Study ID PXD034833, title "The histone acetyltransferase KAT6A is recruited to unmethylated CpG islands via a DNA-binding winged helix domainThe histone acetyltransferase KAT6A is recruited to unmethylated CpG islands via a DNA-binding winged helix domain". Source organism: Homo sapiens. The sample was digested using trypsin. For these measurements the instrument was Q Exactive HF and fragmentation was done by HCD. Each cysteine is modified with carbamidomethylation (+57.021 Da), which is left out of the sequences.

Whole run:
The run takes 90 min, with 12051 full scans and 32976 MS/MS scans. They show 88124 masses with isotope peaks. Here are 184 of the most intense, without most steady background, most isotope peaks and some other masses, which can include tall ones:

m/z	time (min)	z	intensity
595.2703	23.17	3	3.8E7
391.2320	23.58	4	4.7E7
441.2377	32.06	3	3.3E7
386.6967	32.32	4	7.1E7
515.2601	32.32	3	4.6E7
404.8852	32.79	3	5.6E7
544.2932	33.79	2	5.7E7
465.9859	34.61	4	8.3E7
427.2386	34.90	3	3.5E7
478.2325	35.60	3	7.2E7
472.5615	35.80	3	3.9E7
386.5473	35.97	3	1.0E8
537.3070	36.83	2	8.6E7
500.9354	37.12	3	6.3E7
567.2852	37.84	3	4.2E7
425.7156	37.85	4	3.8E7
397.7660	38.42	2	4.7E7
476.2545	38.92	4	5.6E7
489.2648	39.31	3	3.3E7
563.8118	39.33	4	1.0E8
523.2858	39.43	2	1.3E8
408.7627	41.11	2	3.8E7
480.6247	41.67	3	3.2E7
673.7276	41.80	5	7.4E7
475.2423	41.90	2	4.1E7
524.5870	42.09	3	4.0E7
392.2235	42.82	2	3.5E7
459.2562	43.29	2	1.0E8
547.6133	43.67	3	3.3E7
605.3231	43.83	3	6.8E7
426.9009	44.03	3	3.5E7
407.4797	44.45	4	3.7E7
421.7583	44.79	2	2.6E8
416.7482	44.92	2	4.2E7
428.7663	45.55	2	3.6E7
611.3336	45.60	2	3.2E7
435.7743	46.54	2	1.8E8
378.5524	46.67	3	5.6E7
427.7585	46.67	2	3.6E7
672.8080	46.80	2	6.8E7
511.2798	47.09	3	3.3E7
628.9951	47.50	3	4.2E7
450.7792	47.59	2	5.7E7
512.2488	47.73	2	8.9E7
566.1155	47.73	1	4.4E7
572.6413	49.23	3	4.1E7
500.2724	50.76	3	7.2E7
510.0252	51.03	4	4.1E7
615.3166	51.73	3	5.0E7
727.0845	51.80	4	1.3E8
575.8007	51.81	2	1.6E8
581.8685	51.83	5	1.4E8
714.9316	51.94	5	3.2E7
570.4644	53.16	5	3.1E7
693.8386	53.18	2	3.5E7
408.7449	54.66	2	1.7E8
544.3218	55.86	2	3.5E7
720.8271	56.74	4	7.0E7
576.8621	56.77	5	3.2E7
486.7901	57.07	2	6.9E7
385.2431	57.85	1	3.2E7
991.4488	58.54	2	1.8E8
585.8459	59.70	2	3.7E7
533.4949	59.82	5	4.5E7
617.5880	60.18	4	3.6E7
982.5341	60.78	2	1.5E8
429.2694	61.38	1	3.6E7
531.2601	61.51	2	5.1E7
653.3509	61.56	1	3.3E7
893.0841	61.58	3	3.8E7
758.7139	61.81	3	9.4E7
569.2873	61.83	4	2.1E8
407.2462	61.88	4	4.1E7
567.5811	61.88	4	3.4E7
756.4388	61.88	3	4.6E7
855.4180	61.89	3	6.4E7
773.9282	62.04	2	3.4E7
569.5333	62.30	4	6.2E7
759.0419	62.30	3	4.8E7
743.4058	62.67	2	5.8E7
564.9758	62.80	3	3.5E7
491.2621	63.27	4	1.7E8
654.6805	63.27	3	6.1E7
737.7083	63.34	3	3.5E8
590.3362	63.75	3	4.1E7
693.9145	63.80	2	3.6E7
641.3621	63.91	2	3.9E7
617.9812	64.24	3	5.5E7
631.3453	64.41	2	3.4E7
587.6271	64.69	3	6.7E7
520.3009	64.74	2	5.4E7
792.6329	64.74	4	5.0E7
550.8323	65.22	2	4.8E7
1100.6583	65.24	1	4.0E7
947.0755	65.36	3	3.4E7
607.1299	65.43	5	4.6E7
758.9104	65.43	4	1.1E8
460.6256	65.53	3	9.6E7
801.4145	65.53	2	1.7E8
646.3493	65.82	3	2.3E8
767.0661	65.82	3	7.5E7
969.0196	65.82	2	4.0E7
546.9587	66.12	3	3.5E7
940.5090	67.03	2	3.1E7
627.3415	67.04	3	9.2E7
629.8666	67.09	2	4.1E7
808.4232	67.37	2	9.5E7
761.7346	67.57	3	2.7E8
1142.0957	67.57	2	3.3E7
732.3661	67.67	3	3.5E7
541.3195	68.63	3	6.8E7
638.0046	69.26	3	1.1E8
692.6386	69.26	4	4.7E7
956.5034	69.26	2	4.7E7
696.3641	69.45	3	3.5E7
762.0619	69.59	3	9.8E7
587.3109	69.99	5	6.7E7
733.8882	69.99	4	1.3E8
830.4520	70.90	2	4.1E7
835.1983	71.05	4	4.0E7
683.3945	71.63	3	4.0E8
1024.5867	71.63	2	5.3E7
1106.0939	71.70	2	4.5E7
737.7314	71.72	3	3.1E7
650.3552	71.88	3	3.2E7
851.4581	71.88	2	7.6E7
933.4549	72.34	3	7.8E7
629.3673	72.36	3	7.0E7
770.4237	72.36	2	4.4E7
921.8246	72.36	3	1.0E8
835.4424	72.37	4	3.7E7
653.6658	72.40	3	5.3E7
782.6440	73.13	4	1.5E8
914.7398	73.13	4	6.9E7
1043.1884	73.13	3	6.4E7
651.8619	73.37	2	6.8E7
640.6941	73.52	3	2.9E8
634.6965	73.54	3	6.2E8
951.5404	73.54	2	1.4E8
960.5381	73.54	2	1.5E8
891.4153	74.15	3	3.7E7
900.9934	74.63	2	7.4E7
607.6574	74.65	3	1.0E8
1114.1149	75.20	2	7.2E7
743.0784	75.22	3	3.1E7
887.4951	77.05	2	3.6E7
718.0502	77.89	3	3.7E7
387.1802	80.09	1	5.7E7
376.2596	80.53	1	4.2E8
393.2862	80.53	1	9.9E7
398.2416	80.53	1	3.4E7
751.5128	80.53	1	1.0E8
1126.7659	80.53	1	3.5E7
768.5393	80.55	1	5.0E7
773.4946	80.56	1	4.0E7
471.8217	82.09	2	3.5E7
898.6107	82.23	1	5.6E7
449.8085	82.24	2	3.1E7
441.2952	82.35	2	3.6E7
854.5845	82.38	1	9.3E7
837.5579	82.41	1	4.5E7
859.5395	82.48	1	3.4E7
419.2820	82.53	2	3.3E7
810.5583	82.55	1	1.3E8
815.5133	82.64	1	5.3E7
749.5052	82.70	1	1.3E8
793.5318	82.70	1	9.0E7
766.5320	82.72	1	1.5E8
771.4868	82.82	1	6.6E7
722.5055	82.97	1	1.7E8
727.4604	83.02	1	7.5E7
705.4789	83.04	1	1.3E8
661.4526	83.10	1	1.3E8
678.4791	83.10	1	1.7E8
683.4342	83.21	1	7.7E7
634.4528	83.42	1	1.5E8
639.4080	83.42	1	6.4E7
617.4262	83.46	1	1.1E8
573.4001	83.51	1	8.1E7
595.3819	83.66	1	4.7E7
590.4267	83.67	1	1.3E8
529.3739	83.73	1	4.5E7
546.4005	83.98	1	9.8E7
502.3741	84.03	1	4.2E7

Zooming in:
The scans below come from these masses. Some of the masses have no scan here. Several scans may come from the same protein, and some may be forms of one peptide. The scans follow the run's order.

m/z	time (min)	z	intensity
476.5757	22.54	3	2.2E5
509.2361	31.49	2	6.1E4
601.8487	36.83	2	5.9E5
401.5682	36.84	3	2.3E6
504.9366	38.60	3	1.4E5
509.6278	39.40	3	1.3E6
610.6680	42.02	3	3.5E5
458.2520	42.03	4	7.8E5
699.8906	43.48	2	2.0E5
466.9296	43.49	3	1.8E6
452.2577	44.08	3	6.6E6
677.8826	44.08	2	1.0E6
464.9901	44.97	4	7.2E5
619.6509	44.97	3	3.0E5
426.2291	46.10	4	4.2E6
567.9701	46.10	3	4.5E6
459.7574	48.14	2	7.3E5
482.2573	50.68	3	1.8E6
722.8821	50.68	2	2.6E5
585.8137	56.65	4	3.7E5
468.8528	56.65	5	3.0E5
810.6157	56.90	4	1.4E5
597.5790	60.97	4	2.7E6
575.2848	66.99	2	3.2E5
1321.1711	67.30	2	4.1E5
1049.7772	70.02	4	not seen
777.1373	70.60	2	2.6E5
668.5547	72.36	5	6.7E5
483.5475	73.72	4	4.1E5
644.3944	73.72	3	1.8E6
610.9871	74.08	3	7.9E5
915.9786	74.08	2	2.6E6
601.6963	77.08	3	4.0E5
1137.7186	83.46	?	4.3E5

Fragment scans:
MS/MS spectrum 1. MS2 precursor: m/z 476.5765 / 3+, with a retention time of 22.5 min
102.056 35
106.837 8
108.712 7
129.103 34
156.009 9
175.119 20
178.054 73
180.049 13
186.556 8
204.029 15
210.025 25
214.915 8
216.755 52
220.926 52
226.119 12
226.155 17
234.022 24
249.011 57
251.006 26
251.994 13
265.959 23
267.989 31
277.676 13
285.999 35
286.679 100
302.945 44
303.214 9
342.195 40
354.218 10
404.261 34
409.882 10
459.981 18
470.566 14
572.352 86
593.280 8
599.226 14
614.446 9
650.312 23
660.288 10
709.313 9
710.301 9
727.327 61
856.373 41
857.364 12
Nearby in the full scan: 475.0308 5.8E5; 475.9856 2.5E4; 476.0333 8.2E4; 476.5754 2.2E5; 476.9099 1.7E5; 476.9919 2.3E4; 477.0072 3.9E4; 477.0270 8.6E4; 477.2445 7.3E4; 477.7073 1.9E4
Possible sequences:
#1 KPQEEDEPATKR: 99%
Protein: Transcription factor E2F7 (E2F7, Q96AV8)
Marked peaks:
102.056 35 E immonium
106.837 8 ?
108.712 7 ?
129.103 34 ?
156.009 9 ?
175.119 20 y1
178.054 73 ?
180.049 13 ?
186.556 8 ?
204.029 15 ?
210.025 25 ?
214.915 8 ?
216.755 52 ?
220.926 52 ?
226.119 12 int PQ
226.155 17 b2
234.022 24 ?
249.011 57 ?
251.006 26 ?
251.994 13 ?
265.959 23 ?
267.989 31 ?
277.676 13 y5-H2O++
285.999 35 ?
286.679 100 y5++
302.945 44 ?
303.214 9 y2
342.195 40 y6-H2O++
354.218 10 ?
404.261 34 y3
409.882 10 ?
459.981 18 ?
470.566 14 ?
572.352 86 y5
593.280 8 ?
599.226 14 ?
614.446 9 ?
650.312 23 y11++
660.288 10 ?
709.313 9 b6-H2O
710.301 9 b6-NH3
727.327 61 b6
856.373 41 b7
857.364 12 ?

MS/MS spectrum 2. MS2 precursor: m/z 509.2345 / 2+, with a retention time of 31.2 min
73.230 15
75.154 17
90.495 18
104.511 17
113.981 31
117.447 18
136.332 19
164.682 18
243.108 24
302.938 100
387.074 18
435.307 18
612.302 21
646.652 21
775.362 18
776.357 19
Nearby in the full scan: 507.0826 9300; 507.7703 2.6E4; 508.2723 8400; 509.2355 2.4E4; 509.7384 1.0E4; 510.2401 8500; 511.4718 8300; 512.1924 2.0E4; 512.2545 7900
Possible sequences:
#1 NQYGWHGR: 90%
Protein: Transcription factor E2F7 (E2F7, Q96AV8)
Marked peaks:
73.230 15 ?
75.154 17 ?
90.495 18 ?
104.511 17 ?
113.981 31 ?
117.447 18 ?
136.332 19 ?
164.682 18 ?
243.108 24 b2
302.938 100 ?
387.074 18 ?
435.307 18 ?
612.302 21 y5
646.652 21 ?
775.362 18 y6
776.357 19 ?

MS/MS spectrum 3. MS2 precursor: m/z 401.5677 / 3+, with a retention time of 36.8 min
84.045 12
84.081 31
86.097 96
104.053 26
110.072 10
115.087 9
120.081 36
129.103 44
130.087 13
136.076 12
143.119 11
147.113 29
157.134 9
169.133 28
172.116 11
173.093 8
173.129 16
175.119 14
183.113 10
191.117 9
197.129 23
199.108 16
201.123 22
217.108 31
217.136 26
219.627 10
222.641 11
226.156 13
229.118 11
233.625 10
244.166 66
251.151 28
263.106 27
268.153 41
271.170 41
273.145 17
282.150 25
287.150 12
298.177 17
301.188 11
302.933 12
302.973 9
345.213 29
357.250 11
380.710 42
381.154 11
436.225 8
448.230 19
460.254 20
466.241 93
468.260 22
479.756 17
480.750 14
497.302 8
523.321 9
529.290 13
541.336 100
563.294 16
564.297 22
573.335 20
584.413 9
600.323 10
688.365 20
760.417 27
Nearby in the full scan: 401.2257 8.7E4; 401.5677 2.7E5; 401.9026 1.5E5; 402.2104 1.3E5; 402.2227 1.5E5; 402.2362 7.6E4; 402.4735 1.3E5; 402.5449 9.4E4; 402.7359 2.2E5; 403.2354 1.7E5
Possible sequences:
#1 LHQSPVPVTPK: 99%
Protein: Transcription factor E2F7 (E2F7, Q96AV8)
Marked peaks:
84.045 12 Q-NH3 immonium
84.081 31 K-NH3 immonium
86.097 96 L/I immonium
104.053 26 ?
110.072 10 H immonium
115.087 9 ?
120.081 36 ?
129.103 44 y1-H2O
130.087 13 y1-NH3
136.076 12 ?
143.119 11 ?
147.113 29 y1
157.134 9 ?
169.133 28 int PV-CO
172.116 11 ?
173.093 8 ?
173.129 16 int VT-CO
175.119 14 ?
183.113 10 int VT-H2O
191.117 9 ?
197.129 23 int PV
199.108 16 int TP
201.123 22 int VT
217.108 31 ?
217.136 26 ?
219.627 10 ?
222.641 11 ?
226.156 13 y2-H2O
229.118 11 ?
233.625 10 b4++
244.166 66 y2
251.151 28 b2
263.106 27 ?
268.153 41 ?
271.170 41 y5++
273.145 17 b5-H2O++
282.150 25 b5++
287.150 12 ?
298.177 17 int PVT
301.188 11 ?
302.933 12 ?
302.973 9 ?
345.213 29 y3
357.250 11 ?
380.710 42 ?
381.154 11 ?
436.225 8 ?
448.230 19 b4-H2O
460.254 20 ?
466.241 93 b4
468.260 22 y9-NH3++
479.756 17 ?
480.750 14 ?
497.302 8 ?
523.321 9 y5-H2O
529.290 13 ?
541.336 100 y5
563.294 16 b5
564.297 22 ?
573.335 20 ?
584.413 9 ?
600.323 10 ?
688.365 20 ?
760.417 27 ?

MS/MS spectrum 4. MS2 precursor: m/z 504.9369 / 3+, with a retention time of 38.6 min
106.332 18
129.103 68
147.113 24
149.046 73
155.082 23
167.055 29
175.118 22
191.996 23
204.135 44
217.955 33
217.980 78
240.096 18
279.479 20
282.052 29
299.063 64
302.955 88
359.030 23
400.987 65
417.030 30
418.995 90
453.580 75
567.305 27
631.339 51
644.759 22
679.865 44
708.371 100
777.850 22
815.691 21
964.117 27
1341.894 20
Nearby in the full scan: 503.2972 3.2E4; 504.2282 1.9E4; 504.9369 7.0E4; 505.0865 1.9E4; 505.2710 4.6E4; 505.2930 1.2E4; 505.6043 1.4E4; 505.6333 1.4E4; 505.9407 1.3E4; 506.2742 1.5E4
Possible sequences: none found

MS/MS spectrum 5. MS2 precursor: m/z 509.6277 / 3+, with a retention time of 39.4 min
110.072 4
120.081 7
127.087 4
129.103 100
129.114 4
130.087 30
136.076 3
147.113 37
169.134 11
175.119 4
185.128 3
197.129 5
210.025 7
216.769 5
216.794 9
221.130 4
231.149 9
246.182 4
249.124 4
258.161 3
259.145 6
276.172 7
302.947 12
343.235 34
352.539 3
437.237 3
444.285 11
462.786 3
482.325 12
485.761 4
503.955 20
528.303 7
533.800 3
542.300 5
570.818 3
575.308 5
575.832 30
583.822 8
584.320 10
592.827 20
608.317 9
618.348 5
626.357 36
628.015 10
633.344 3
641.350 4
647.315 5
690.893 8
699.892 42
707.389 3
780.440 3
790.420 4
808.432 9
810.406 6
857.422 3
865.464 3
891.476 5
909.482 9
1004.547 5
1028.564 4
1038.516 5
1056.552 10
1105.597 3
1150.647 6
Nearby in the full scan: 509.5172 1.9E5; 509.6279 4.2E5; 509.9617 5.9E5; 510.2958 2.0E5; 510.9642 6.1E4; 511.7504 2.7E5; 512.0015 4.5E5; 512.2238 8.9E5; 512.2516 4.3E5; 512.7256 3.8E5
Possible sequences:
#1 KFTPERNPITPVK: 99%
Protein: Transcription factor E2F7 (E2F7, Q96AV8)
Marked peaks:
110.072 4 ?
120.081 7 F immonium
127.087 4 ?
129.103 100 y1-H2O
129.114 4 R immonium
130.087 30 y1-NH3
136.076 3 ?
147.113 37 y1
169.134 11 int PV-CO
175.119 4 ?
185.128 3 ?
197.129 5 int PV
210.025 7 ?
216.769 5 ?
216.794 9 ?
221.130 4 int FT-CO
231.149 9 ?
246.182 4 y2
249.124 4 int FT
258.161 3 b2-H2O
259.145 6 b2-NH3
276.172 7 b2
302.947 12 ?
343.235 34 y3
352.539 3 ?
437.237 3 b7++
444.285 11 y4
462.786 3 y8++
482.325 12 ?
485.761 4 b8++
503.955 20 parent-NH3+++
528.303 7 ?
533.800 3 ?
542.300 5 b9++
570.818 3 ?
575.308 5 ?
575.832 30 y10++
583.822 8 b10-H2O++
584.320 10 b10-NH3++
592.827 20 b10++
608.317 9 ?
618.348 5 ?
626.357 36 y11++
628.015 10 ?
633.344 3 ?
641.350 4 b11++
647.315 5 ?
690.893 8 b12++
699.892 42 y12++
707.389 3 int PERNPI
780.440 3 ?
790.420 4 ?
808.432 9 ?
810.406 6 ?
857.422 3 ?
865.464 3 ?
891.476 5 ?
909.482 9 ?
1004.547 5 ?
1028.564 4 ?
1038.516 5 ?
1056.552 10 ?
1105.597 3 ?
1150.647 6 y10

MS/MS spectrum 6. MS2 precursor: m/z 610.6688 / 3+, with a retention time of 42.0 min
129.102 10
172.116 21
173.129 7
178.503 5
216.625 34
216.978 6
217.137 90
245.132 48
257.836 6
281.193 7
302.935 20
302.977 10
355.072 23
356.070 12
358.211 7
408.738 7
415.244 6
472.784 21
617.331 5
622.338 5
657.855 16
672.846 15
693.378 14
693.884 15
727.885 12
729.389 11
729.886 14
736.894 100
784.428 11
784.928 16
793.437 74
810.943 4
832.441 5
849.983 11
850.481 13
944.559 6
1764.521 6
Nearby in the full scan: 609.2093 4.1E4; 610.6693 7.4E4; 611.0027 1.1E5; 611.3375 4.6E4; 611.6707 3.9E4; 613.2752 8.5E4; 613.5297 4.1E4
Possible sequences:
#1 MLISAASPDIRDREKK: 90%
Protein: Transcription factor E2F7 (E2F7, Q96AV8)
Marked peaks:
129.102 10 y1-H2O
172.116 21 ?
173.129 7 ?
178.503 5 ?
216.625 34 ?
216.978 6 ?
217.137 90 a2
245.132 48 b2
257.836 6 ?
281.193 7 ?
302.935 20 ?
302.977 10 ?
355.072 23 ?
356.070 12 ?
358.211 7 b3
408.738 7 ?
415.244 6 ?
472.784 21 y7++
617.331 5 ?
622.338 5 y10++
657.855 16 y11++
672.846 15 ?
693.378 14 y12++
693.884 15 y12++ iso1
727.885 12 y13-H2O++
729.389 11 ?
729.886 14 ?
736.894 100 y13++
784.428 11 y14-H2O++
784.928 16 y14-NH3++
793.437 74 y14++
810.943 4 ?
832.441 5 ?
849.983 11 y15++
850.481 13 y15++ iso1
944.559 6 y7
1764.521 6 ?

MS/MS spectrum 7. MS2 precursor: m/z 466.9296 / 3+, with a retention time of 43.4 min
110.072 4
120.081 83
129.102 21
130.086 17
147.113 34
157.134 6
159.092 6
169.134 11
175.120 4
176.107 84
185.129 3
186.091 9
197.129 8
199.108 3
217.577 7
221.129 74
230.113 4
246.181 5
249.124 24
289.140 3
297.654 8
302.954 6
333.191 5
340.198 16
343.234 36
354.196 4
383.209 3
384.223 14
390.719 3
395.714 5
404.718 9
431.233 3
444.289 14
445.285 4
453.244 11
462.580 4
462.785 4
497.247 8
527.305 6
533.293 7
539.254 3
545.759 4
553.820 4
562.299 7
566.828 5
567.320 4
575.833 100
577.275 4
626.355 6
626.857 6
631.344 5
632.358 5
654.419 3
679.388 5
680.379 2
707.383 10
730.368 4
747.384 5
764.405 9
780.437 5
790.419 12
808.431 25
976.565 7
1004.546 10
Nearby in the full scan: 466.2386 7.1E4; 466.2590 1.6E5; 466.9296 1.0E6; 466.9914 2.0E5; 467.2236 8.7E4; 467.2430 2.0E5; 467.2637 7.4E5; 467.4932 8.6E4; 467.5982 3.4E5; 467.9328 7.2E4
Relative to scan 5, this peptide measures about 128.09 Da lighter. Shared peaks include scan 5's y1, y2, y3, y8++, y10++ and y11++.
Possible sequences:
#1 FTPERNPITPVK: 99%
Protein: Transcription factor E2F7 (E2F7, Q96AV8)
Marked peaks:
110.072 4 ?
120.081 83 F immonium
129.102 21 y1-H2O
130.086 17 y1-NH3
147.113 34 y1
157.134 6 ?
159.092 6 ?
169.134 11 int PV-CO
175.120 4 ?
176.107 84 ?
185.129 3 ?
186.091 9 ?
197.129 8 int PV
199.108 3 int TP
217.577 7 ?
221.129 74 a2
230.113 4 ?
246.181 5 y2
249.124 24 b2
289.140 3 ?
297.654 8 ?
302.954 6 ?
333.191 5 ?
340.198 16 ?
343.234 36 y3
354.196 4 ?
383.209 3 ?
384.223 14 y10+++
390.719 3 ?
395.714 5 ?
404.718 9 ?
431.233 3 ?
444.289 14 ?
445.285 4 ?
453.244 11 ?
462.580 4 ?
462.785 4 y8++
497.247 8 int PERN
527.305 6 y9++
533.293 7 ?
539.254 3 ?
545.759 4 ?
553.820 4 ?
562.299 7 ?
566.828 5 y10-H2O++
567.320 4 y10-NH3++
575.833 100 y10++
577.275 4 ?
626.355 6 y11++
626.857 6 y11++ iso1
631.344 5 ?
632.358 5 ?
654.419 3 y6
679.388 5 ?
680.379 2 ?
707.383 10 int PERNPI
730.368 4 ?
747.384 5 ?
764.405 9 ?
780.437 5 ?
790.419 12 ?
808.431 25 ?
976.565 7 ?
1004.546 10 ?

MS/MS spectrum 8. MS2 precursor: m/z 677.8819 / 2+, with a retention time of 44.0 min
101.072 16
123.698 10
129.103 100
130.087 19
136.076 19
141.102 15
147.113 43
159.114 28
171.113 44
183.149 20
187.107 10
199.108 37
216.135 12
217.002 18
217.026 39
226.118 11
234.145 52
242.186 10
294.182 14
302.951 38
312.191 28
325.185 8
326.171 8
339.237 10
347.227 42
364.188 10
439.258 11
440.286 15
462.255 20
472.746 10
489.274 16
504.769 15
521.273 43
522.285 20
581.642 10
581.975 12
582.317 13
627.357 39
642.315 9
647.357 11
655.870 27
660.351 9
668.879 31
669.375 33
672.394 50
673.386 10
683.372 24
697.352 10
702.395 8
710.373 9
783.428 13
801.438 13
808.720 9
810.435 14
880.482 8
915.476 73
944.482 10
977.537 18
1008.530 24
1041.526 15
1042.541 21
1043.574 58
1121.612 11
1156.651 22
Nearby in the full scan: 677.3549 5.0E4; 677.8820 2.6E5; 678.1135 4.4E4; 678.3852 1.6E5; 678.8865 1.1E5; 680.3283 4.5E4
Possible sequences:
#1 TPIKNEPIDLSK: 99%
Protein: Transcription factor E2F7 (E2F7, Q96AV8)
Marked peaks:
101.072 16 ?
123.698 10 ?
129.103 100 y1-H2O
130.087 19 y1-NH3
136.076 19 ?
141.102 15 ?
147.113 43 y1
159.114 28 ?
171.113 44 a2
183.149 20 ?
187.107 10 ?
199.108 37 b2
216.135 12 y2-H2O
217.002 18 ?
217.026 39 ?
226.118 11 ?
234.145 52 y2
242.186 10 int IK
294.182 14 b3-H2O
302.951 38 ?
312.191 28 b3
325.185 8 ?
326.171 8 int PID
339.237 10 int PIK
347.227 42 y3
364.188 10 ?
439.258 11 int PIDL
440.286 15 b4
462.255 20 y4
472.746 10 ?
489.274 16 ?
504.769 15 b9++
521.273 43 ?
522.285 20 y9++
581.642 10 ?
581.975 12 ?
582.317 13 ?
627.357 39 y11++
642.315 9 ?
647.357 11 ?
655.870 27 ?
660.351 9 ?
668.879 31 parent-H2O++
669.375 33 parent-NH3++
672.394 50 y6
673.386 10 ?
683.372 24 b6
697.352 10 ?
702.395 8 ?
710.373 9 ?
783.428 13 y7-H2O
801.438 13 y7
808.720 9 ?
810.435 14 ?
880.482 8 ?
915.476 73 y8
944.482 10 ?
977.537 18 ?
1008.530 24 b9
1041.526 15 ?
1042.541 21 ?
1043.574 58 y9
1121.612 11 b10
1156.651 22 y10

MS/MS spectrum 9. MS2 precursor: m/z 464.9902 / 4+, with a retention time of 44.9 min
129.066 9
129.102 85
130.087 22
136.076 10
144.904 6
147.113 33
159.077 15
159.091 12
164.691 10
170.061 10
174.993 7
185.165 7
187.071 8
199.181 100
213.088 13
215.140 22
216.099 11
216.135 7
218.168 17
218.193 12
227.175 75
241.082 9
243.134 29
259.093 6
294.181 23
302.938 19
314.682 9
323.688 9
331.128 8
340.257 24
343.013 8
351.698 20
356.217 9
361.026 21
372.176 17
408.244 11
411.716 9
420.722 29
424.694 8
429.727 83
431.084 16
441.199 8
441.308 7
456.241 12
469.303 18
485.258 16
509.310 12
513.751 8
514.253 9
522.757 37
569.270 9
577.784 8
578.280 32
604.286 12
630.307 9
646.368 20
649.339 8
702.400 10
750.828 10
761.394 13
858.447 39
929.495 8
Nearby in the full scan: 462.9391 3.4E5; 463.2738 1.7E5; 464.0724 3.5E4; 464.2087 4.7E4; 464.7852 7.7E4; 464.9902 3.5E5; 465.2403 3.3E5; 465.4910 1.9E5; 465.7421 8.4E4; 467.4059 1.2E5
Possible sequences:
#1 ILIEESQDAPDHSKFK: 99%
Protein: Transcription factor E2F7 (E2F7, Q96AV8)
Marked peaks:
129.066 9 ?
129.102 85 y1-H2O
130.087 22 y1-NH3
136.076 10 ?
144.904 6 ?
147.113 33 y1
159.077 15 int DA-CO
159.091 12 ?
164.691 10 ?
170.061 10 ?
174.993 7 ?
185.165 7 ?
187.071 8 int DA
199.181 100 a2
213.088 13 int PD
215.140 22 int IE-CO
216.099 11 int SQ
216.135 7 int SK
218.168 17 ?
218.193 12 ?
227.175 75 b2
241.082 9 int EE-H2O
243.134 29 int IE
259.093 6 int EE
294.181 23 y2
302.938 19 ?
314.682 9 y5-H2O++
323.688 9 y5++
331.128 8 ?
340.257 24 b3
343.013 8 ?
351.698 20 ?
356.217 9 int LIE
361.026 21 ?
372.176 17 int IEE
408.244 11 ?
411.716 9 ?
420.722 29 y7-H2O++
424.694 8 ?
429.727 83 y7++
431.084 16 ?
441.199 8 ?
441.308 7 a4
456.241 12 y8-H2O++
469.303 18 b4
485.258 16 int LIEE
509.310 12 y4
513.751 8 y9-H2O++
514.253 9 y9-H2O++ iso1
522.757 37 y9++
569.270 9 ?
577.784 8 y10-H2O++
578.280 32 y10-NH3++
604.286 12 ?
630.307 9 y11++
646.368 20 y5
649.339 8 ?
702.400 10 ?
750.828 10 y13-NH3++
761.394 13 y6
858.447 39 y7
929.495 8 y8

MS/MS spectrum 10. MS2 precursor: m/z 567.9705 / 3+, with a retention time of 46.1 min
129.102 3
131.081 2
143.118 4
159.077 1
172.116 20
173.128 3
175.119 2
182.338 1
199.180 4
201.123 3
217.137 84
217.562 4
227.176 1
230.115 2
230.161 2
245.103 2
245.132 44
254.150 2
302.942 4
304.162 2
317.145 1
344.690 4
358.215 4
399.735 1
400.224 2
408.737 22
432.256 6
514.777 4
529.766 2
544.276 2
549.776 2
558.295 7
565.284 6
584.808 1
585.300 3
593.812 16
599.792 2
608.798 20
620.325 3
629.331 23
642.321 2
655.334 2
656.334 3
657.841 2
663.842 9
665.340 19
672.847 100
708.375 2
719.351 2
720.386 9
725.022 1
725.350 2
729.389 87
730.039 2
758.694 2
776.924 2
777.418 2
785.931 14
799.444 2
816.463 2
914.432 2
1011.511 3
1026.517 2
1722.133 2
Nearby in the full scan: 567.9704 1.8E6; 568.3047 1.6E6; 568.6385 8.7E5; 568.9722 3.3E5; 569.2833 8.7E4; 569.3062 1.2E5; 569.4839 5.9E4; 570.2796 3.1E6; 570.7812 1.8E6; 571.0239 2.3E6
Against scan 6, the neutral mass is about 128.09 Da lighter. Recurring here: that scan's b2 and b3. Shifted by that mass, divided by the ion's charge: scan 6's y7 to 816.463 (y6 here), y7++ to 408.737 (y6++ here), y10++ to 558.295 (y9++ here), y11++ to 593.812 (y10++ here), y12++ to 629.331 (y11++ here).
Possible sequences:
#1 MLISAASPDIRDREK: 99%
Protein: Transcription factor E2F7 (E2F7, Q96AV8)
Marked peaks:
129.102 3 y1-H2O
131.081 2 int SA-CO
143.118 4 ?
159.077 1 int SA
172.116 20 ?
173.128 3 int IS-CO
175.119 2 ?
182.338 1 ?
199.180 4 int LI-CO
201.123 3 int IS
217.137 84 a2
217.562 4 ?
227.176 1 int LI
230.115 2 int SAA
230.161 2 ?
245.103 2 ?
245.132 44 b2
254.150 2 ?
302.942 4 ?
304.162 2 ?
317.145 1 int SAAS
344.690 4 ?
358.215 4 b3
399.735 1 y6-H2O++
400.224 2 y6-NH3++
408.737 22 y6++
432.256 6 y3
514.777 4 y8++
529.766 2 ?
544.276 2 ?
549.776 2 y9-NH3++
558.295 7 y9++
565.284 6 ?
584.808 1 y10-H2O++
585.300 3 y10-NH3++
593.812 16 y10++
599.792 2 ?
608.798 20 ?
620.325 3 y11-H2O++
629.331 23 y11++
642.321 2 ?
655.334 2 ?
656.334 3 ?
657.841 2 ?
663.842 9 y12-H2O++
665.340 19 ?
672.847 100 y12++
708.375 2 ?
719.351 2 ?
720.386 9 y13-H2O++
725.022 1 ?
725.350 2 ?
729.389 87 y13++
730.039 2 ?
758.694 2 ?
776.924 2 y14-H2O++
777.418 2 y14-NH3++
785.931 14 y14++
799.444 2 y6-NH3
816.463 2 y6
914.432 2 ?
1011.511 3 ?
1026.517 2 ?
1722.133 2 ?

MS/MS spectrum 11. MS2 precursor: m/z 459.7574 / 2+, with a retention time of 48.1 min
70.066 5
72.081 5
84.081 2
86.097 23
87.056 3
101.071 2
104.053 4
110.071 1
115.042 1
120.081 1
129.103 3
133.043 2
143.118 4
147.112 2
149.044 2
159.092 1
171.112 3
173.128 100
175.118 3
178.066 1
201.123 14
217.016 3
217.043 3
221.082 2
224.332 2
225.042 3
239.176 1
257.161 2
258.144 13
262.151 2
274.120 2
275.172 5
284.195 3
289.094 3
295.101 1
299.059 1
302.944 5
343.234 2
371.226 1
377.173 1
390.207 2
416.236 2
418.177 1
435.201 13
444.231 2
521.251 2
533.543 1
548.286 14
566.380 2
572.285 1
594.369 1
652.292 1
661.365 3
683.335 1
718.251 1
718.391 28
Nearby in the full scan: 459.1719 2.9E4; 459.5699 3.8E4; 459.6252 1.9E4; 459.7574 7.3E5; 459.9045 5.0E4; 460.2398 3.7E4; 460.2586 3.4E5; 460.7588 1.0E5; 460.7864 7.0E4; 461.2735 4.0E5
Possible sequences:
#1 SLGLLCQK: 99%
Protein: Transcription factor E2F7 (E2F7, Q96AV8)
Marked peaks:
70.066 5 ?
72.081 5 ?
84.081 2 K-NH3 immonium
86.097 23 L/I immonium
87.056 3 ?
101.071 2 Q immonium
104.053 4 ?
110.071 1 ?
115.042 1 ?
120.081 1 ?
129.103 3 y1-H2O
133.043 2 C(cam) immonium
143.118 4 int LG-CO
147.112 2 y1
149.044 2 ?
159.092 1 ?
171.112 3 int LG
173.128 100 a2
175.118 3 ?
178.066 1 ?
201.123 14 b2
217.016 3 ?
217.043 3 ?
221.082 2 ?
224.332 2 ?
225.042 3 ?
239.176 1 ?
257.161 2 y2-H2O
258.144 13 b3
262.151 2 ?
274.120 2 int LC
275.172 5 y2
284.195 3 int LGL
289.094 3 int CQ
295.101 1 ?
299.059 1 ?
302.944 5 ?
343.234 2 a4
371.226 1 b4
377.173 1 ?
390.207 2 ?
416.236 2 y7++
418.177 1 y3-NH3
435.201 13 y3
444.231 2 ?
521.251 2 ?
533.543 1 ?
548.286 14 y4
566.380 2 ?
572.285 1 ?
594.369 1 ?
652.292 1 ?
661.365 3 y5
683.335 1 ?
718.251 1 ?
718.391 28 y6

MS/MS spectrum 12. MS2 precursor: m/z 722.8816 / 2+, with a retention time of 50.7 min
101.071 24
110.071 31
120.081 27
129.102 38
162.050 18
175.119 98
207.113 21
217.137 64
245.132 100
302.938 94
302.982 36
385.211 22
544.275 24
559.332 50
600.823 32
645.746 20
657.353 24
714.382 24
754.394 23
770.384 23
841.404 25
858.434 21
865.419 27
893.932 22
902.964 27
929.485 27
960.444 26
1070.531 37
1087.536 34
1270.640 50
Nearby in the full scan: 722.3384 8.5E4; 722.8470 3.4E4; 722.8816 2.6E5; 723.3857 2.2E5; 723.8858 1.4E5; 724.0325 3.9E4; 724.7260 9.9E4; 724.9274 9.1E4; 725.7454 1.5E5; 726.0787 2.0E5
Compared with scan 10, the neutral mass is about 257.14 Da lighter. Recurring here: scan 10's b2. Shifted by that mass, divided by the ion's charge: scan 10's y3 to 175.119 (y1 here), y6 to 559.332 (y4 here), y12++ to 544.275 (y10++ here), y13++ to 600.823 (y11++ here), y14++ to 657.353 (y12++ here).
Possible sequences:
#1 MLISAASPDIRDR: 99%
Protein: Transcription factor E2F7 (E2F7, Q96AV8)
Marked peaks:
101.071 24 ?
110.071 31 ?
120.081 27 ?
129.102 38 ?
162.050 18 ?
175.119 98 y1
207.113 21 ?
217.137 64 a2
245.132 100 b2
302.938 94 ?
302.982 36 ?
385.211 22 ?
544.275 24 y10++
559.332 50 y4
600.823 32 y11++
645.746 20 ?
657.353 24 y12++
714.382 24 parent-NH3++
754.394 23 y6-NH3
770.384 23 ?
841.404 25 y7-NH3
858.434 21 y7
865.419 27 ?
893.932 22 ?
902.964 27 ?
929.485 27 y8
960.444 26 ?
1070.531 37 y10-NH3
1087.536 34 y10
1270.640 50 b12

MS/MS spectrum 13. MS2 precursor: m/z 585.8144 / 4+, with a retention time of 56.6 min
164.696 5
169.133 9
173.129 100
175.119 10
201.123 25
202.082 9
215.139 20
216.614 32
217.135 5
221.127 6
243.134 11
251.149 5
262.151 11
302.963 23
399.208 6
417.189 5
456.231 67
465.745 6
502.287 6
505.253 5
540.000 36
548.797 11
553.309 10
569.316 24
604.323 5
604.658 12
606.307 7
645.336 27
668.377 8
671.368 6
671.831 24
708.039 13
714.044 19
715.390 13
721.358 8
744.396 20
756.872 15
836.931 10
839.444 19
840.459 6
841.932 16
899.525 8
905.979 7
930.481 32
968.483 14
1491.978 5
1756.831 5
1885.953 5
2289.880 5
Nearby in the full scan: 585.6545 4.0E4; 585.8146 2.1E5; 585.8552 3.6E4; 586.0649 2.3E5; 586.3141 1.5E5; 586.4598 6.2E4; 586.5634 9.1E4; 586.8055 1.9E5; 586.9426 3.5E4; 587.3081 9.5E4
Possible sequences:
#1 SLESIKGIAVMDKEGNVLGHSR: 99%
Protein: Sideroflexin-4 (SFXN4, Q6P4A7)
Marked peaks:
164.696 5 ?
169.133 9 ?
173.129 100 a2
175.119 10 y1
201.123 25 b2
202.082 9 ?
215.139 20 int LE-CO
216.614 32 ?
217.135 5 ?
221.127 6 ?
243.134 11 int LE
251.149 5 ?
262.151 11 y2
302.963 23 ?
399.208 6 y3
417.189 5 ?
456.231 67 y4
465.745 6 ?
502.287 6 ?
505.253 5 ?
540.000 36 ?
548.797 11 y10++
553.309 10 ?
569.316 24 y5
604.323 5 y17+++
604.658 12 ?
606.307 7 y11++
645.336 27 ?
668.377 8 y6
671.368 6 ?
671.831 24 y12++
708.039 13 ?
714.044 19 y20+++
715.390 13 b7
721.358 8 y13++
744.396 20 ?
756.872 15 y14++
836.931 10 b16++
839.444 19 y8
840.459 6 ?
841.932 16 y16++
899.525 8 b9
905.979 7 y17++
930.481 32 ?
968.483 14 y9
1491.978 5 ?
1756.831 5 ?
1885.953 5 ?
2289.880 5 ?

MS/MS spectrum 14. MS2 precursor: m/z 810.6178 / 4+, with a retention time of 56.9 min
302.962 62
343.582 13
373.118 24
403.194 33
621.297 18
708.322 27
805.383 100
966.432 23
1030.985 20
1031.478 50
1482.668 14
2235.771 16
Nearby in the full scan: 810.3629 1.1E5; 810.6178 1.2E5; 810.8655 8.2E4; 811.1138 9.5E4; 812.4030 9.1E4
Possible sequences:
#1 KKDGDPDSQEQQLLDFSEPDCPSSSANSR at M+2: 60%
Protein: Transcription factor E2F7 (E2F7, Q96AV8), if the peptide is right
Marked peaks:
302.962 62 ?
343.582 13 ?
373.118 24 int PDC
403.194 33 y8++
621.297 18 y6
708.322 27 y7
805.383 100 y8
966.432 23 ?
1030.985 20 b18++
1031.478 50 ?
1482.668 14 ?
2235.771 16 ?

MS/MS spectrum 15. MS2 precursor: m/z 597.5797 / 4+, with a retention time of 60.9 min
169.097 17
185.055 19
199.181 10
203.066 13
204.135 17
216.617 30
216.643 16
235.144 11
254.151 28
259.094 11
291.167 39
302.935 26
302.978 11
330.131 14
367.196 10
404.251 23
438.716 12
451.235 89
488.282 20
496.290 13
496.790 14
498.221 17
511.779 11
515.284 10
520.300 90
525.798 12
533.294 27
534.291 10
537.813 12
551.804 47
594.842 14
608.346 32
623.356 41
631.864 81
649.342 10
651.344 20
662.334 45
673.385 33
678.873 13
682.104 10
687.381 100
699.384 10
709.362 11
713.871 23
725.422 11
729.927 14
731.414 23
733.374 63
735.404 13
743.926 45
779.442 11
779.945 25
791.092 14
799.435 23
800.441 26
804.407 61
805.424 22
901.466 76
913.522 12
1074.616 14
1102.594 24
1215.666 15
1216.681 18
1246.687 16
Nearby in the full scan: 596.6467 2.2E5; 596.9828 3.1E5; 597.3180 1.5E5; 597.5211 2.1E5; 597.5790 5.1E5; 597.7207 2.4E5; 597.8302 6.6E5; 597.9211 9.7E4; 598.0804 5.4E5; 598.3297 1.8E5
Possible sequences:
#1 ASIPLKDIHVNGQLPAAEEISGK: 99%
Protein: Transcription factor E2F7 (E2F7, Q96AV8)
Marked peaks:
169.097 17 int PA
185.055 19 ?
199.181 10 ?
203.066 13 ?
204.135 17 y2
216.617 30 ?
216.643 16 ?
235.144 11 ?
254.151 28 b3-H2O
259.094 11 int EE
291.167 39 y3
302.935 26 ?
302.978 11 ?
330.131 14 int AEE
367.196 10 y7++
404.251 23 y4
438.716 12 ?
451.235 89 y9++
488.282 20 b9++
496.290 13 b14+++
496.790 14 ?
498.221 17 int PAAEE
511.779 11 ?
515.284 10 y5-H2O
520.300 90 ?
525.798 12 ?
533.294 27 y5
534.291 10 ?
537.813 12 b10++
551.804 47 ?
594.842 14 b11++
608.346 32 ?
623.356 41 b12++
631.864 81 ?
649.342 10 ?
651.344 20 ?
662.334 45 y6
673.385 33 ?
678.873 13 b13-NH3++
682.104 10 ?
687.381 100 b13++
699.384 10 ?
709.362 11 ?
713.871 23 ?
725.422 11 b7
729.927 14 ?
731.414 23 ?
733.374 63 y7
735.404 13 b14-NH3++
743.926 45 b14++
779.442 11 ?
779.945 25 ?
791.092 14 ?
799.435 23 ?
800.441 26 ?
804.407 61 y8
805.424 22 ?
901.466 76 y9
913.522 12 ?
1074.616 14 b10
1102.594 24 ?
1215.666 15 ?
1216.681 18 ?
1246.687 16 ?

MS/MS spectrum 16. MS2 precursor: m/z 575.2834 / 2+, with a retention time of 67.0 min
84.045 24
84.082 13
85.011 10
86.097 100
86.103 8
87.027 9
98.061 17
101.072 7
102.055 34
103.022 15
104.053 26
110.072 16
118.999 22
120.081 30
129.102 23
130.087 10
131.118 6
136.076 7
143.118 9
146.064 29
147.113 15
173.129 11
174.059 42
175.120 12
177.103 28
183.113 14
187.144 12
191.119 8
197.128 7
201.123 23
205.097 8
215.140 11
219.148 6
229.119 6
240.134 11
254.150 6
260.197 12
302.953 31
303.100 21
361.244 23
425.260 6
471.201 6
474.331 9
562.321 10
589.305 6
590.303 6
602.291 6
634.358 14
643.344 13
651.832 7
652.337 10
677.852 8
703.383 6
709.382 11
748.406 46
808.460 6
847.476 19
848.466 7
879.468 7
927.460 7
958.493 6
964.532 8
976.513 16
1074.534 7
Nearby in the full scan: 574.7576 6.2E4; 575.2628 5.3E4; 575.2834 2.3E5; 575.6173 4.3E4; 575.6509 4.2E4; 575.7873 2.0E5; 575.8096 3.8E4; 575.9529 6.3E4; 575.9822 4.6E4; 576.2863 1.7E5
Possible sequences:
#1 (+42.01)-MEVNCLTLK: 99%
Protein: Transcription factor E2F7 (E2F7, Q96AV8)
Marked peaks:
84.045 24 E-H2O immonium
84.082 13 K-NH3 immonium
85.011 10 ?
86.097 100 L/I immonium
86.103 8 ?
87.027 9 ?
98.061 17 ?
101.072 7 ?
102.055 34 E immonium
103.022 15 ?
104.053 26 M immonium
110.072 16 ?
118.999 22 ?
120.081 30 ?
129.102 23 y1-H2O
130.087 10 y1-NH3
131.118 6 ?
136.076 7 ?
143.118 9 ?
146.064 29 a1
147.113 15 y1
173.129 11 ?
174.059 42 b1
175.120 12 ?
177.103 28 ?
183.113 14 ?
187.144 12 int LT-CO
191.119 8 ?
197.128 7 int LT-H2O
201.123 23 int EV-CO
205.097 8 ?
215.140 11 int LT
219.148 6 ?
229.119 6 int EV
240.134 11 ?
254.150 6 ?
260.197 12 y2
302.953 31 ?
303.100 21 b2
361.244 23 y3
425.260 6 ?
471.201 6 ?
474.331 9 y4
562.321 10 ?
589.305 6 ?
590.303 6 ?
602.291 6 ?
634.358 14 y5
643.344 13 ?
651.832 7 ?
652.337 10 ?
677.852 8 ?
703.383 6 ?
709.382 11 ?
748.406 46 y6
808.460 6 ?
847.476 19 y7
848.466 7 ?
879.468 7 ?
927.460 7 ?
958.493 6 y8-H2O
964.532 8 ?
976.513 16 y8
1074.534 7 ?

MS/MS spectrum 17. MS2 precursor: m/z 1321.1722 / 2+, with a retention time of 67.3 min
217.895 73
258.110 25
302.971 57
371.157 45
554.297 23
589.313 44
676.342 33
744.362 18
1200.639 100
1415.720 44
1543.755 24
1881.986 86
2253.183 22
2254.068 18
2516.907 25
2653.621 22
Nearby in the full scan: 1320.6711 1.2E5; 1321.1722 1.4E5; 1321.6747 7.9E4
Possible sequences:
#1 SSTLPSADPQLQSQPSLNLSPVMSR at M+1: 60%
Protein: Transcription factor E2F7 (E2F7, Q96AV8), if the peptide is right
Marked peaks:
217.895 73 ?
258.110 25 b3-H2O
302.971 57 ?
371.157 45 int PSAD
554.297 23 int PQLQS
589.313 44 y5
676.342 33 y6
744.362 18 ?
1200.639 100 y11
1415.720 44 y13
1543.755 24 ?
1881.986 86 y17
2253.183 22 ?
2254.068 18 ?
2516.907 25 ?
2653.621 22 ?

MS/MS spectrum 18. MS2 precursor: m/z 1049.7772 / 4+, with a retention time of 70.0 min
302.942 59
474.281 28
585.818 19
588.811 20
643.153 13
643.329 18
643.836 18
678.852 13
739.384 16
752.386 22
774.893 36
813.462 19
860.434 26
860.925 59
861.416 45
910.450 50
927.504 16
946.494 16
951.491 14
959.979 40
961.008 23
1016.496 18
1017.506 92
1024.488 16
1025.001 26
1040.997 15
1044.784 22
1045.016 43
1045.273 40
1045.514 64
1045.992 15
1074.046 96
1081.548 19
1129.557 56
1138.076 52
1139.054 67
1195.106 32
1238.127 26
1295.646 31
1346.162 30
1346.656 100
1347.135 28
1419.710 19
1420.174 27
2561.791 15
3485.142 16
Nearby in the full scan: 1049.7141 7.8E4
Possible sequences:
#1 GLFRPIENKDDAFTDSLQLDVVGDSAVDEFEKQRPSR at M+2: 85%
#2 GLFRPIENKDDAFTDSLQ(+0.98)LDVVGDSAVDEFEKQRPSR at M+1: 5%
The extra dalton could be deamidation or an isotope peak.
Protein: Transcription factor E2F7 (E2F7, Q96AV8)
Marked peaks for the leading candidate:
302.942 59 ?
474.281 28 b4
585.818 19 b10++
588.811 20 y9++
643.153 13 ?
643.329 18 b11++
643.836 18 b11++ iso1
678.852 13 b12++
739.384 16 ?
752.386 22 b13++
774.893 36 y13++
813.462 19 b7
860.434 26 b15++
860.925 59 y15++
861.416 45 ?
910.450 50 y16++
927.504 16 b8
946.494 16 ?
951.491 14 b17-H2O++
959.979 40 y17++
961.008 23 ?
1016.496 18 ?
1017.506 92 y18++
1024.488 16 ?
1025.001 26 ?
1040.997 15 ?
1044.784 22 parent-H2O++++
1045.016 43 parent-NH3++++
1045.273 40 parent-NH3++++ iso1
1045.514 64 ?
1045.992 15 ?
1074.046 96 y19++
1081.548 19 ?
1129.557 56 b20-H2O++
1138.076 52 y20++
1139.054 67 ?
1195.106 32 ?
1238.127 26 y22++
1295.646 31 y23++
1346.162 30 y24++
1346.656 100 y24++ iso1
1347.135 28 ?
1419.710 19 y25++
1420.174 27 ?
2561.791 15 ?
3485.142 16 ?

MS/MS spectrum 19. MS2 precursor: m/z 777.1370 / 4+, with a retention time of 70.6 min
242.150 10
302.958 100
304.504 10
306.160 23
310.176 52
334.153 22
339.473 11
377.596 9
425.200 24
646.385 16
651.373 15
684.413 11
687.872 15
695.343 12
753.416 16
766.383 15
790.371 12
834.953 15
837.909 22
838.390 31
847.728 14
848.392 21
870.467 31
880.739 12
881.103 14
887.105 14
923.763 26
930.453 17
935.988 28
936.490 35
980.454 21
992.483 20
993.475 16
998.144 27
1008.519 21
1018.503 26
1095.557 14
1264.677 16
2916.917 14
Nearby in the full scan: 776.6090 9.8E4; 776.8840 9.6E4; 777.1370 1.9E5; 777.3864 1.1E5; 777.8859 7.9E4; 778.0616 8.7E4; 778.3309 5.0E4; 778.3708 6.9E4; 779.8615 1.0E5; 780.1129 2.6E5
Possible sequences:
#1 LGEEQKYEEQMAYLQQKELDLIDYK at M+1: 90%
Protein: Transcription factor E2F7 (E2F7, Q96AV8)
Marked peaks:
242.150 10 ?
302.958 100 ?
304.504 10 ?
306.160 23 ?
310.176 52 y2
334.153 22 ?
339.473 11 ?
377.596 9 ?
425.200 24 y3
646.385 16 ?
651.373 15 y5
684.413 11 ?
687.872 15 y11-H2O++
695.343 12 ?
753.416 16 y12++
766.383 15 ?
790.371 12 ?
834.953 15 y13++
837.909 22 ?
838.390 31 ?
847.728 14 ?
848.392 21 b14-NH3++
870.467 31 y14++
880.739 12 ?
881.103 14 ?
887.105 14 ?
923.763 26 ?
930.453 17 ?
935.988 28 y15++
936.490 35 y15++ iso1
980.454 21 ?
992.483 20 ?
993.475 16 ?
998.144 27 ?
1008.519 21 y8
1018.503 26 ?
1095.557 14 ?
1264.677 16 y10
2916.917 14 ?

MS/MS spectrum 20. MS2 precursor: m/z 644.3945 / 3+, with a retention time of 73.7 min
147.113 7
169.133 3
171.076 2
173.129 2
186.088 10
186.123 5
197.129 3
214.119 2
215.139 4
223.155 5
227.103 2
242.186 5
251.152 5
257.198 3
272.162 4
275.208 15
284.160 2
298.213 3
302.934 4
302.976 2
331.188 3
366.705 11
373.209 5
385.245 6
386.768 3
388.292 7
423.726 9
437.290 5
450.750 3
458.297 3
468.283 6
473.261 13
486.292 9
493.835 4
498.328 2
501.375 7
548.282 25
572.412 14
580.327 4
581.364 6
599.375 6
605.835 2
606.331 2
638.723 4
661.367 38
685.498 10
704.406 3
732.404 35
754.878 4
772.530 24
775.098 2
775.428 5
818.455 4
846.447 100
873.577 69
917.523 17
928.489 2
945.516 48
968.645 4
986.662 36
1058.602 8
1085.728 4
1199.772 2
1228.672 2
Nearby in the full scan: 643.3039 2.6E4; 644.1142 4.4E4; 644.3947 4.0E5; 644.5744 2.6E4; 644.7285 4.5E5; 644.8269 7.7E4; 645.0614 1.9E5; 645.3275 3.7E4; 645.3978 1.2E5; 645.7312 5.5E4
Possible sequences:
#1 RLYDIANVLTSLALIKK: 99%
Protein: Transcription factor E2F7 (E2F7, Q96AV8)
Marked peaks:
147.113 7 y1
169.133 3 ?
171.076 2 ?
173.129 2 ?
186.088 10 int AN
186.123 5 int NV-CO
197.129 3 int LT-H2O
214.119 2 int NV
215.139 4 int LT
223.155 5 ?
227.103 2 ?
242.186 5 int IK
251.152 5 ?
257.198 3 y2-H2O
272.162 4 int SLA
275.208 15 y2
284.160 2 ?
298.213 3 int LAL
302.934 4 ?
302.976 2 ?
331.188 3 b5++
366.705 11 b6++
373.209 5 int TSLA
385.245 6 int SLAL
386.768 3 y7++
388.292 7 y3
423.726 9 b7++
437.290 5 y8++
450.750 3 ?
458.297 3 ?
468.283 6 ?
473.261 13 b8++
486.292 9 ?
493.835 4 y9++
498.328 2 ?
501.375 7 y4
548.282 25 b4
572.412 14 y5
580.327 4 b10++
581.364 6 ?
599.375 6 ?
605.835 2 ?
606.331 2 ?
638.723 4 parent-NH3+++
661.367 38 b5
685.498 10 y6
704.406 3 a6
732.404 35 b6
754.878 4 ?
772.530 24 y7
775.098 2 ?
775.428 5 ?
818.455 4 a7
846.447 100 b7
873.577 69 y8
917.523 17 a8
928.489 2 b8-NH3
945.516 48 b8
968.645 4 y9-H2O
986.662 36 y9
1058.602 8 b9
1085.728 4 y10
1199.772 2 y11
1228.672 2 b11-H2O

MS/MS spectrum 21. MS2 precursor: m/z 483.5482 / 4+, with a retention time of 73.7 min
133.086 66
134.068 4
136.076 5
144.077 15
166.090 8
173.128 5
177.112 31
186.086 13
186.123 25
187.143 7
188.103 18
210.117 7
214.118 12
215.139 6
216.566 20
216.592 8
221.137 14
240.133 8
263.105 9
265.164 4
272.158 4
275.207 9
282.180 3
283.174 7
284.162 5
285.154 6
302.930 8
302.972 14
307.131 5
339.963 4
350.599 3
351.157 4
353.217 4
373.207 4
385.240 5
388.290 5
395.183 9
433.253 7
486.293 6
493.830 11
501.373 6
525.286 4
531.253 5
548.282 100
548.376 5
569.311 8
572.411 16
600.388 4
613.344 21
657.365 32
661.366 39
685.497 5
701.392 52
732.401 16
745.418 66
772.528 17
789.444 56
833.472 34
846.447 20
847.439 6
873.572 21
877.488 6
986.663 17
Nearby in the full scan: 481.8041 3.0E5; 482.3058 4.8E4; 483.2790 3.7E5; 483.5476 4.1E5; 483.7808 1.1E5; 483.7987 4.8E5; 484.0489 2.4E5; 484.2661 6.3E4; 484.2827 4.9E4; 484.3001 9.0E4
The same neutral mass as scan 20, in a different charge state and at about the same time. The peaks in common include scan 20's y3, y4, y5, y6, y7, y8, y9 and y9++.
Possible sequences:
#1 RLYDIANVLTSLALIKK: 99%
Protein: Transcription factor E2F7 (E2F7, Q96AV8)
Marked peaks:
133.086 66 ?
134.068 4 ?
136.076 5 Y immonium
144.077 15 ?
166.090 8 ?
173.128 5 ?
177.112 31 ?
186.086 13 ?
186.123 25 ?
187.143 7 ?
188.103 18 ?
210.117 7 ?
214.118 12 ?
215.139 6 ?
216.566 20 ?
216.592 8 ?
221.137 14 ?
240.133 8 ?
263.105 9 ?
265.164 4 ?
272.158 4 int SLA
275.207 9 y2
282.180 3 ?
283.174 7 ?
284.162 5 ?
285.154 6 int ANV
302.930 8 ?
302.972 14 ?
307.131 5 ?
339.963 4 ?
350.599 3 ?
351.157 4 ?
353.217 4 ?
373.207 4 int TSLA
385.240 5 int SLAL
388.290 5 y3
395.183 9 ?
433.253 7 b3
486.293 6 ?
493.830 11 y9++
501.373 6 y4
525.286 4 ?
531.253 5 b4-NH3
548.282 100 b4
548.376 5 ?
569.311 8 ?
572.411 16 y5
600.388 4 y11++
613.344 21 ?
657.365 32 ?
661.366 39 b5
685.497 5 y6
701.392 52 ?
732.401 16 b6
745.418 66 ?
772.528 17 y7
789.444 56 ?
833.472 34 ?
846.447 20 b7
847.439 6 ?
873.572 21 y8
877.488 6 ?
986.663 17 y9

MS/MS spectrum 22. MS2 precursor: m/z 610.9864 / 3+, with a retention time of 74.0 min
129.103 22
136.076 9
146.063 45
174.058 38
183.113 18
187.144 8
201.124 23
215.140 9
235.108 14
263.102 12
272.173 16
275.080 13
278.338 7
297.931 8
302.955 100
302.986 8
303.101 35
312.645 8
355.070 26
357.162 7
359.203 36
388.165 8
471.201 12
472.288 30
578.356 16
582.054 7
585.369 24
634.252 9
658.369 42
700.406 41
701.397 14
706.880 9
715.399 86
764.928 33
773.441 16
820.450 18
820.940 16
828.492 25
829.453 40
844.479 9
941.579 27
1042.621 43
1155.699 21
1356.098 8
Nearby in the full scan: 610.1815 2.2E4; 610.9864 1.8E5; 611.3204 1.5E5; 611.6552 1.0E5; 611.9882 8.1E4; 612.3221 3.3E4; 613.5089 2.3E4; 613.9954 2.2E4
Against scan 16, the neutral mass is about 681.39 Da heavier. Recurring here: scan 16's b1 and b2. Shifted by that mass: that scan's y1 to 828.492 (y7 here), y2 to 941.579 (y8 here), y3 to 1042.621 (y9 here), y4 to 1155.699 (y10 here).
Possible sequences:
#1 (+42.01)-MEVNCLTLKDLISPR: 99%
Protein: Transcription factor E2F7 (E2F7, Q96AV8)
Marked peaks:
129.103 22 ?
136.076 9 ?
146.063 45 a1
174.058 38 b1
183.113 18 int IS-H2O
187.144 8 int LT-CO
201.124 23 int IS
215.140 9 int LT
235.108 14 ?
263.102 12 ?
272.173 16 y2
275.080 13 int NC
278.338 7 ?
297.931 8 ?
302.955 100 ?
302.986 8 ?
303.101 35 b2
312.645 8 ?
355.070 26 ?
357.162 7 ?
359.203 36 y3
388.165 8 int NCL
471.201 12 ?
472.288 30 y4
578.356 16 y10++
582.054 7 ?
585.369 24 y5
634.252 9 ?
658.369 42 y11++
700.406 41 y6
701.397 14 ?
706.880 9 y12-NH3++
715.399 86 y12++
764.928 33 y13++
773.441 16 ?
820.450 18 y14-H2O++
820.940 16 y14-NH3++
828.492 25 y7
829.453 40 y14++
844.479 9 ?
941.579 27 y8
1042.621 43 y9
1155.699 21 y10
1356.098 8 ?

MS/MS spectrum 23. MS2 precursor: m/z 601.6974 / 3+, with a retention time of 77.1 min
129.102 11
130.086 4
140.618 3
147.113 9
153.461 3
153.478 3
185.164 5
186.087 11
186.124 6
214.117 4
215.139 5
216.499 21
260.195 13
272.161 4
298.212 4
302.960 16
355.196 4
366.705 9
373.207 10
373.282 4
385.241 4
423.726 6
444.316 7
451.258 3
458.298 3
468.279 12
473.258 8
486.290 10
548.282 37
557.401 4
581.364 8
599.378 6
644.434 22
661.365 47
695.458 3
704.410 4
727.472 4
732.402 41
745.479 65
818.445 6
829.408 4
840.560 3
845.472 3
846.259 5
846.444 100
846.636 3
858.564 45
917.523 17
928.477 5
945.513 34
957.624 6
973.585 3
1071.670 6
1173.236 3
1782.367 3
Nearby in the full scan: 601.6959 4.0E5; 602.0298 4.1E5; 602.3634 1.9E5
Against scan 20, this peptide measures about 128.09 Da lighter. Recurring here: that scan's b5, b6, b6++, b7, b7++, b8, b8++ and y1. Shifted by that mass: that scan's y3 to 260.195 (y2 here), y4 to 373.282 (y3 here), y5 to 444.316 (y4 here), y6 to 557.401 (y5 here), y7 to 644.434 (y6 here).
Possible sequences:
#1 RLYDIANVLTSLALIK: 99%
Protein: Transcription factor E2F7 (E2F7, Q96AV8)
Marked peaks:
129.102 11 y1-H2O
130.086 4 y1-NH3
140.618 3 ?
147.113 9 y1
153.461 3 ?
153.478 3 ?
185.164 5 ?
186.087 11 int AN
186.124 6 int NV-CO
214.117 4 int NV
215.139 5 int LT
216.499 21 ?
260.195 13 y2
272.161 4 int SLA
298.212 4 int LAL
302.960 16 ?
355.196 4 ?
366.705 9 b6++
373.207 10 int TSLA
373.282 4 y3
385.241 4 int SLAL
423.726 6 b7++
444.316 7 y4
451.258 3 ?
458.298 3 ?
468.279 12 ?
473.258 8 b8++
486.290 10 ?
548.282 37 b4
557.401 4 y5
581.364 8 ?
599.378 6 ?
644.434 22 y6
661.365 47 b5
695.458 3 ?
704.410 4 a6
727.472 4 y7-H2O
732.402 41 b6
745.479 65 y7
818.445 6 a7
829.408 4 ?
840.560 3 y8-H2O
845.472 3 ?
846.259 5 ?
846.444 100 b7
846.636 3 ?
858.564 45 y8
917.523 17 a8
928.477 5 b8-NH3
945.513 34 b8
957.624 6 y9
973.585 3 ?
1071.670 6 y10
1173.236 3 ?
1782.367 3 ?

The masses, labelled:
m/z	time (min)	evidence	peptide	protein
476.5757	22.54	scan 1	KPQEEDEPATKR	E2F7
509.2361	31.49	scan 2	NQYGWHGR	E2F7
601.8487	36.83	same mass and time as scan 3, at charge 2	LHQSPVPVTPK	E2F7
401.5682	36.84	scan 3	LHQSPVPVTPK	E2F7
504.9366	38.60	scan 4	unknown	-
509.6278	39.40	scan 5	KFTPERNPITPVK	E2F7
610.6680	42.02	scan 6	MLISAASPDIRDREKK	E2F7
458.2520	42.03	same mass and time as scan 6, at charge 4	MLISAASPDIRDREKK	E2F7
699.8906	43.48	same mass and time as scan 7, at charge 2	FTPERNPITPVK	E2F7
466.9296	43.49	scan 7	FTPERNPITPVK	E2F7
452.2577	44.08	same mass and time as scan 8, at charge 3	TPIKNEPIDLSK	E2F7
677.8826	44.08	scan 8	TPIKNEPIDLSK	E2F7
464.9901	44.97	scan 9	ILIEESQDAPDHSKFK	E2F7
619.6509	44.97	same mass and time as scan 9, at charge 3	ILIEESQDAPDHSKFK	E2F7
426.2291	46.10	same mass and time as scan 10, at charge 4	MLISAASPDIRDREK	E2F7
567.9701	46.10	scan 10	MLISAASPDIRDREK	E2F7
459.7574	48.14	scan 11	SLGLLCQK	E2F7
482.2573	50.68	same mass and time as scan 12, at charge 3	MLISAASPDIRDR	E2F7
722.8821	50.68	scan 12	MLISAASPDIRDR	E2F7
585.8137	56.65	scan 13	SLESIKGIAVMDKEGNVLGHSR	SFXN4
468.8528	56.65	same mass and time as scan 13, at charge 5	SLESIKGIAVMDKEGNVLGHSR	SFXN4
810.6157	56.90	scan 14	KKDGDPDSQEQQLLDFSEPDCPSSSANSR at M+2 (uncertain)	E2F7, if the peptide is right
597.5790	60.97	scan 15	ASIPLKDIHVNGQLPAAEEISGK	E2F7
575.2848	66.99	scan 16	(+42.01)-MEVNCLTLK	E2F7
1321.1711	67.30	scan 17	SSTLPSADPQLQSQPSLNLSPVMSR at M+1 (uncertain)	E2F7, if the peptide is right
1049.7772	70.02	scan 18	GLFRPIENKDDAFTDSLQLDVVGDSAVDEFEKQRPSR at M+2	E2F7
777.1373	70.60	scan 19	LGEEQKYEEQMAYLQQKELDLIDYK at M+1	E2F7
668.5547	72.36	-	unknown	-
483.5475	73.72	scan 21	RLYDIANVLTSLALIKK	E2F7
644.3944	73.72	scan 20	RLYDIANVLTSLALIKK	E2F7
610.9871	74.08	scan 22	(+42.01)-MEVNCLTLKDLISPR	E2F7
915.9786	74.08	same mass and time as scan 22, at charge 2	(+42.01)-MEVNCLTLKDLISPR	E2F7
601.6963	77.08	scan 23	RLYDIANVLTSLALIK	E2F7
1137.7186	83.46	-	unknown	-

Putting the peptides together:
- Scans 1, 2, 3, 5, 6, 7, 8, 9, 10, 11, 12, 15, 16, 18, 19, 20, 21, 22 and 23: 18 peptides of Transcription factor E2F7 (E2F7, Q96AV8). These scans cover residues 1-15, 45-56, 59-71, 89-104, 106-142, 146-153, 205-212, 225-249, 314-329, 334-350, 601-612, 646-668 and 853-863 of its 911 residues. Scans 14 and 17 may belong here too.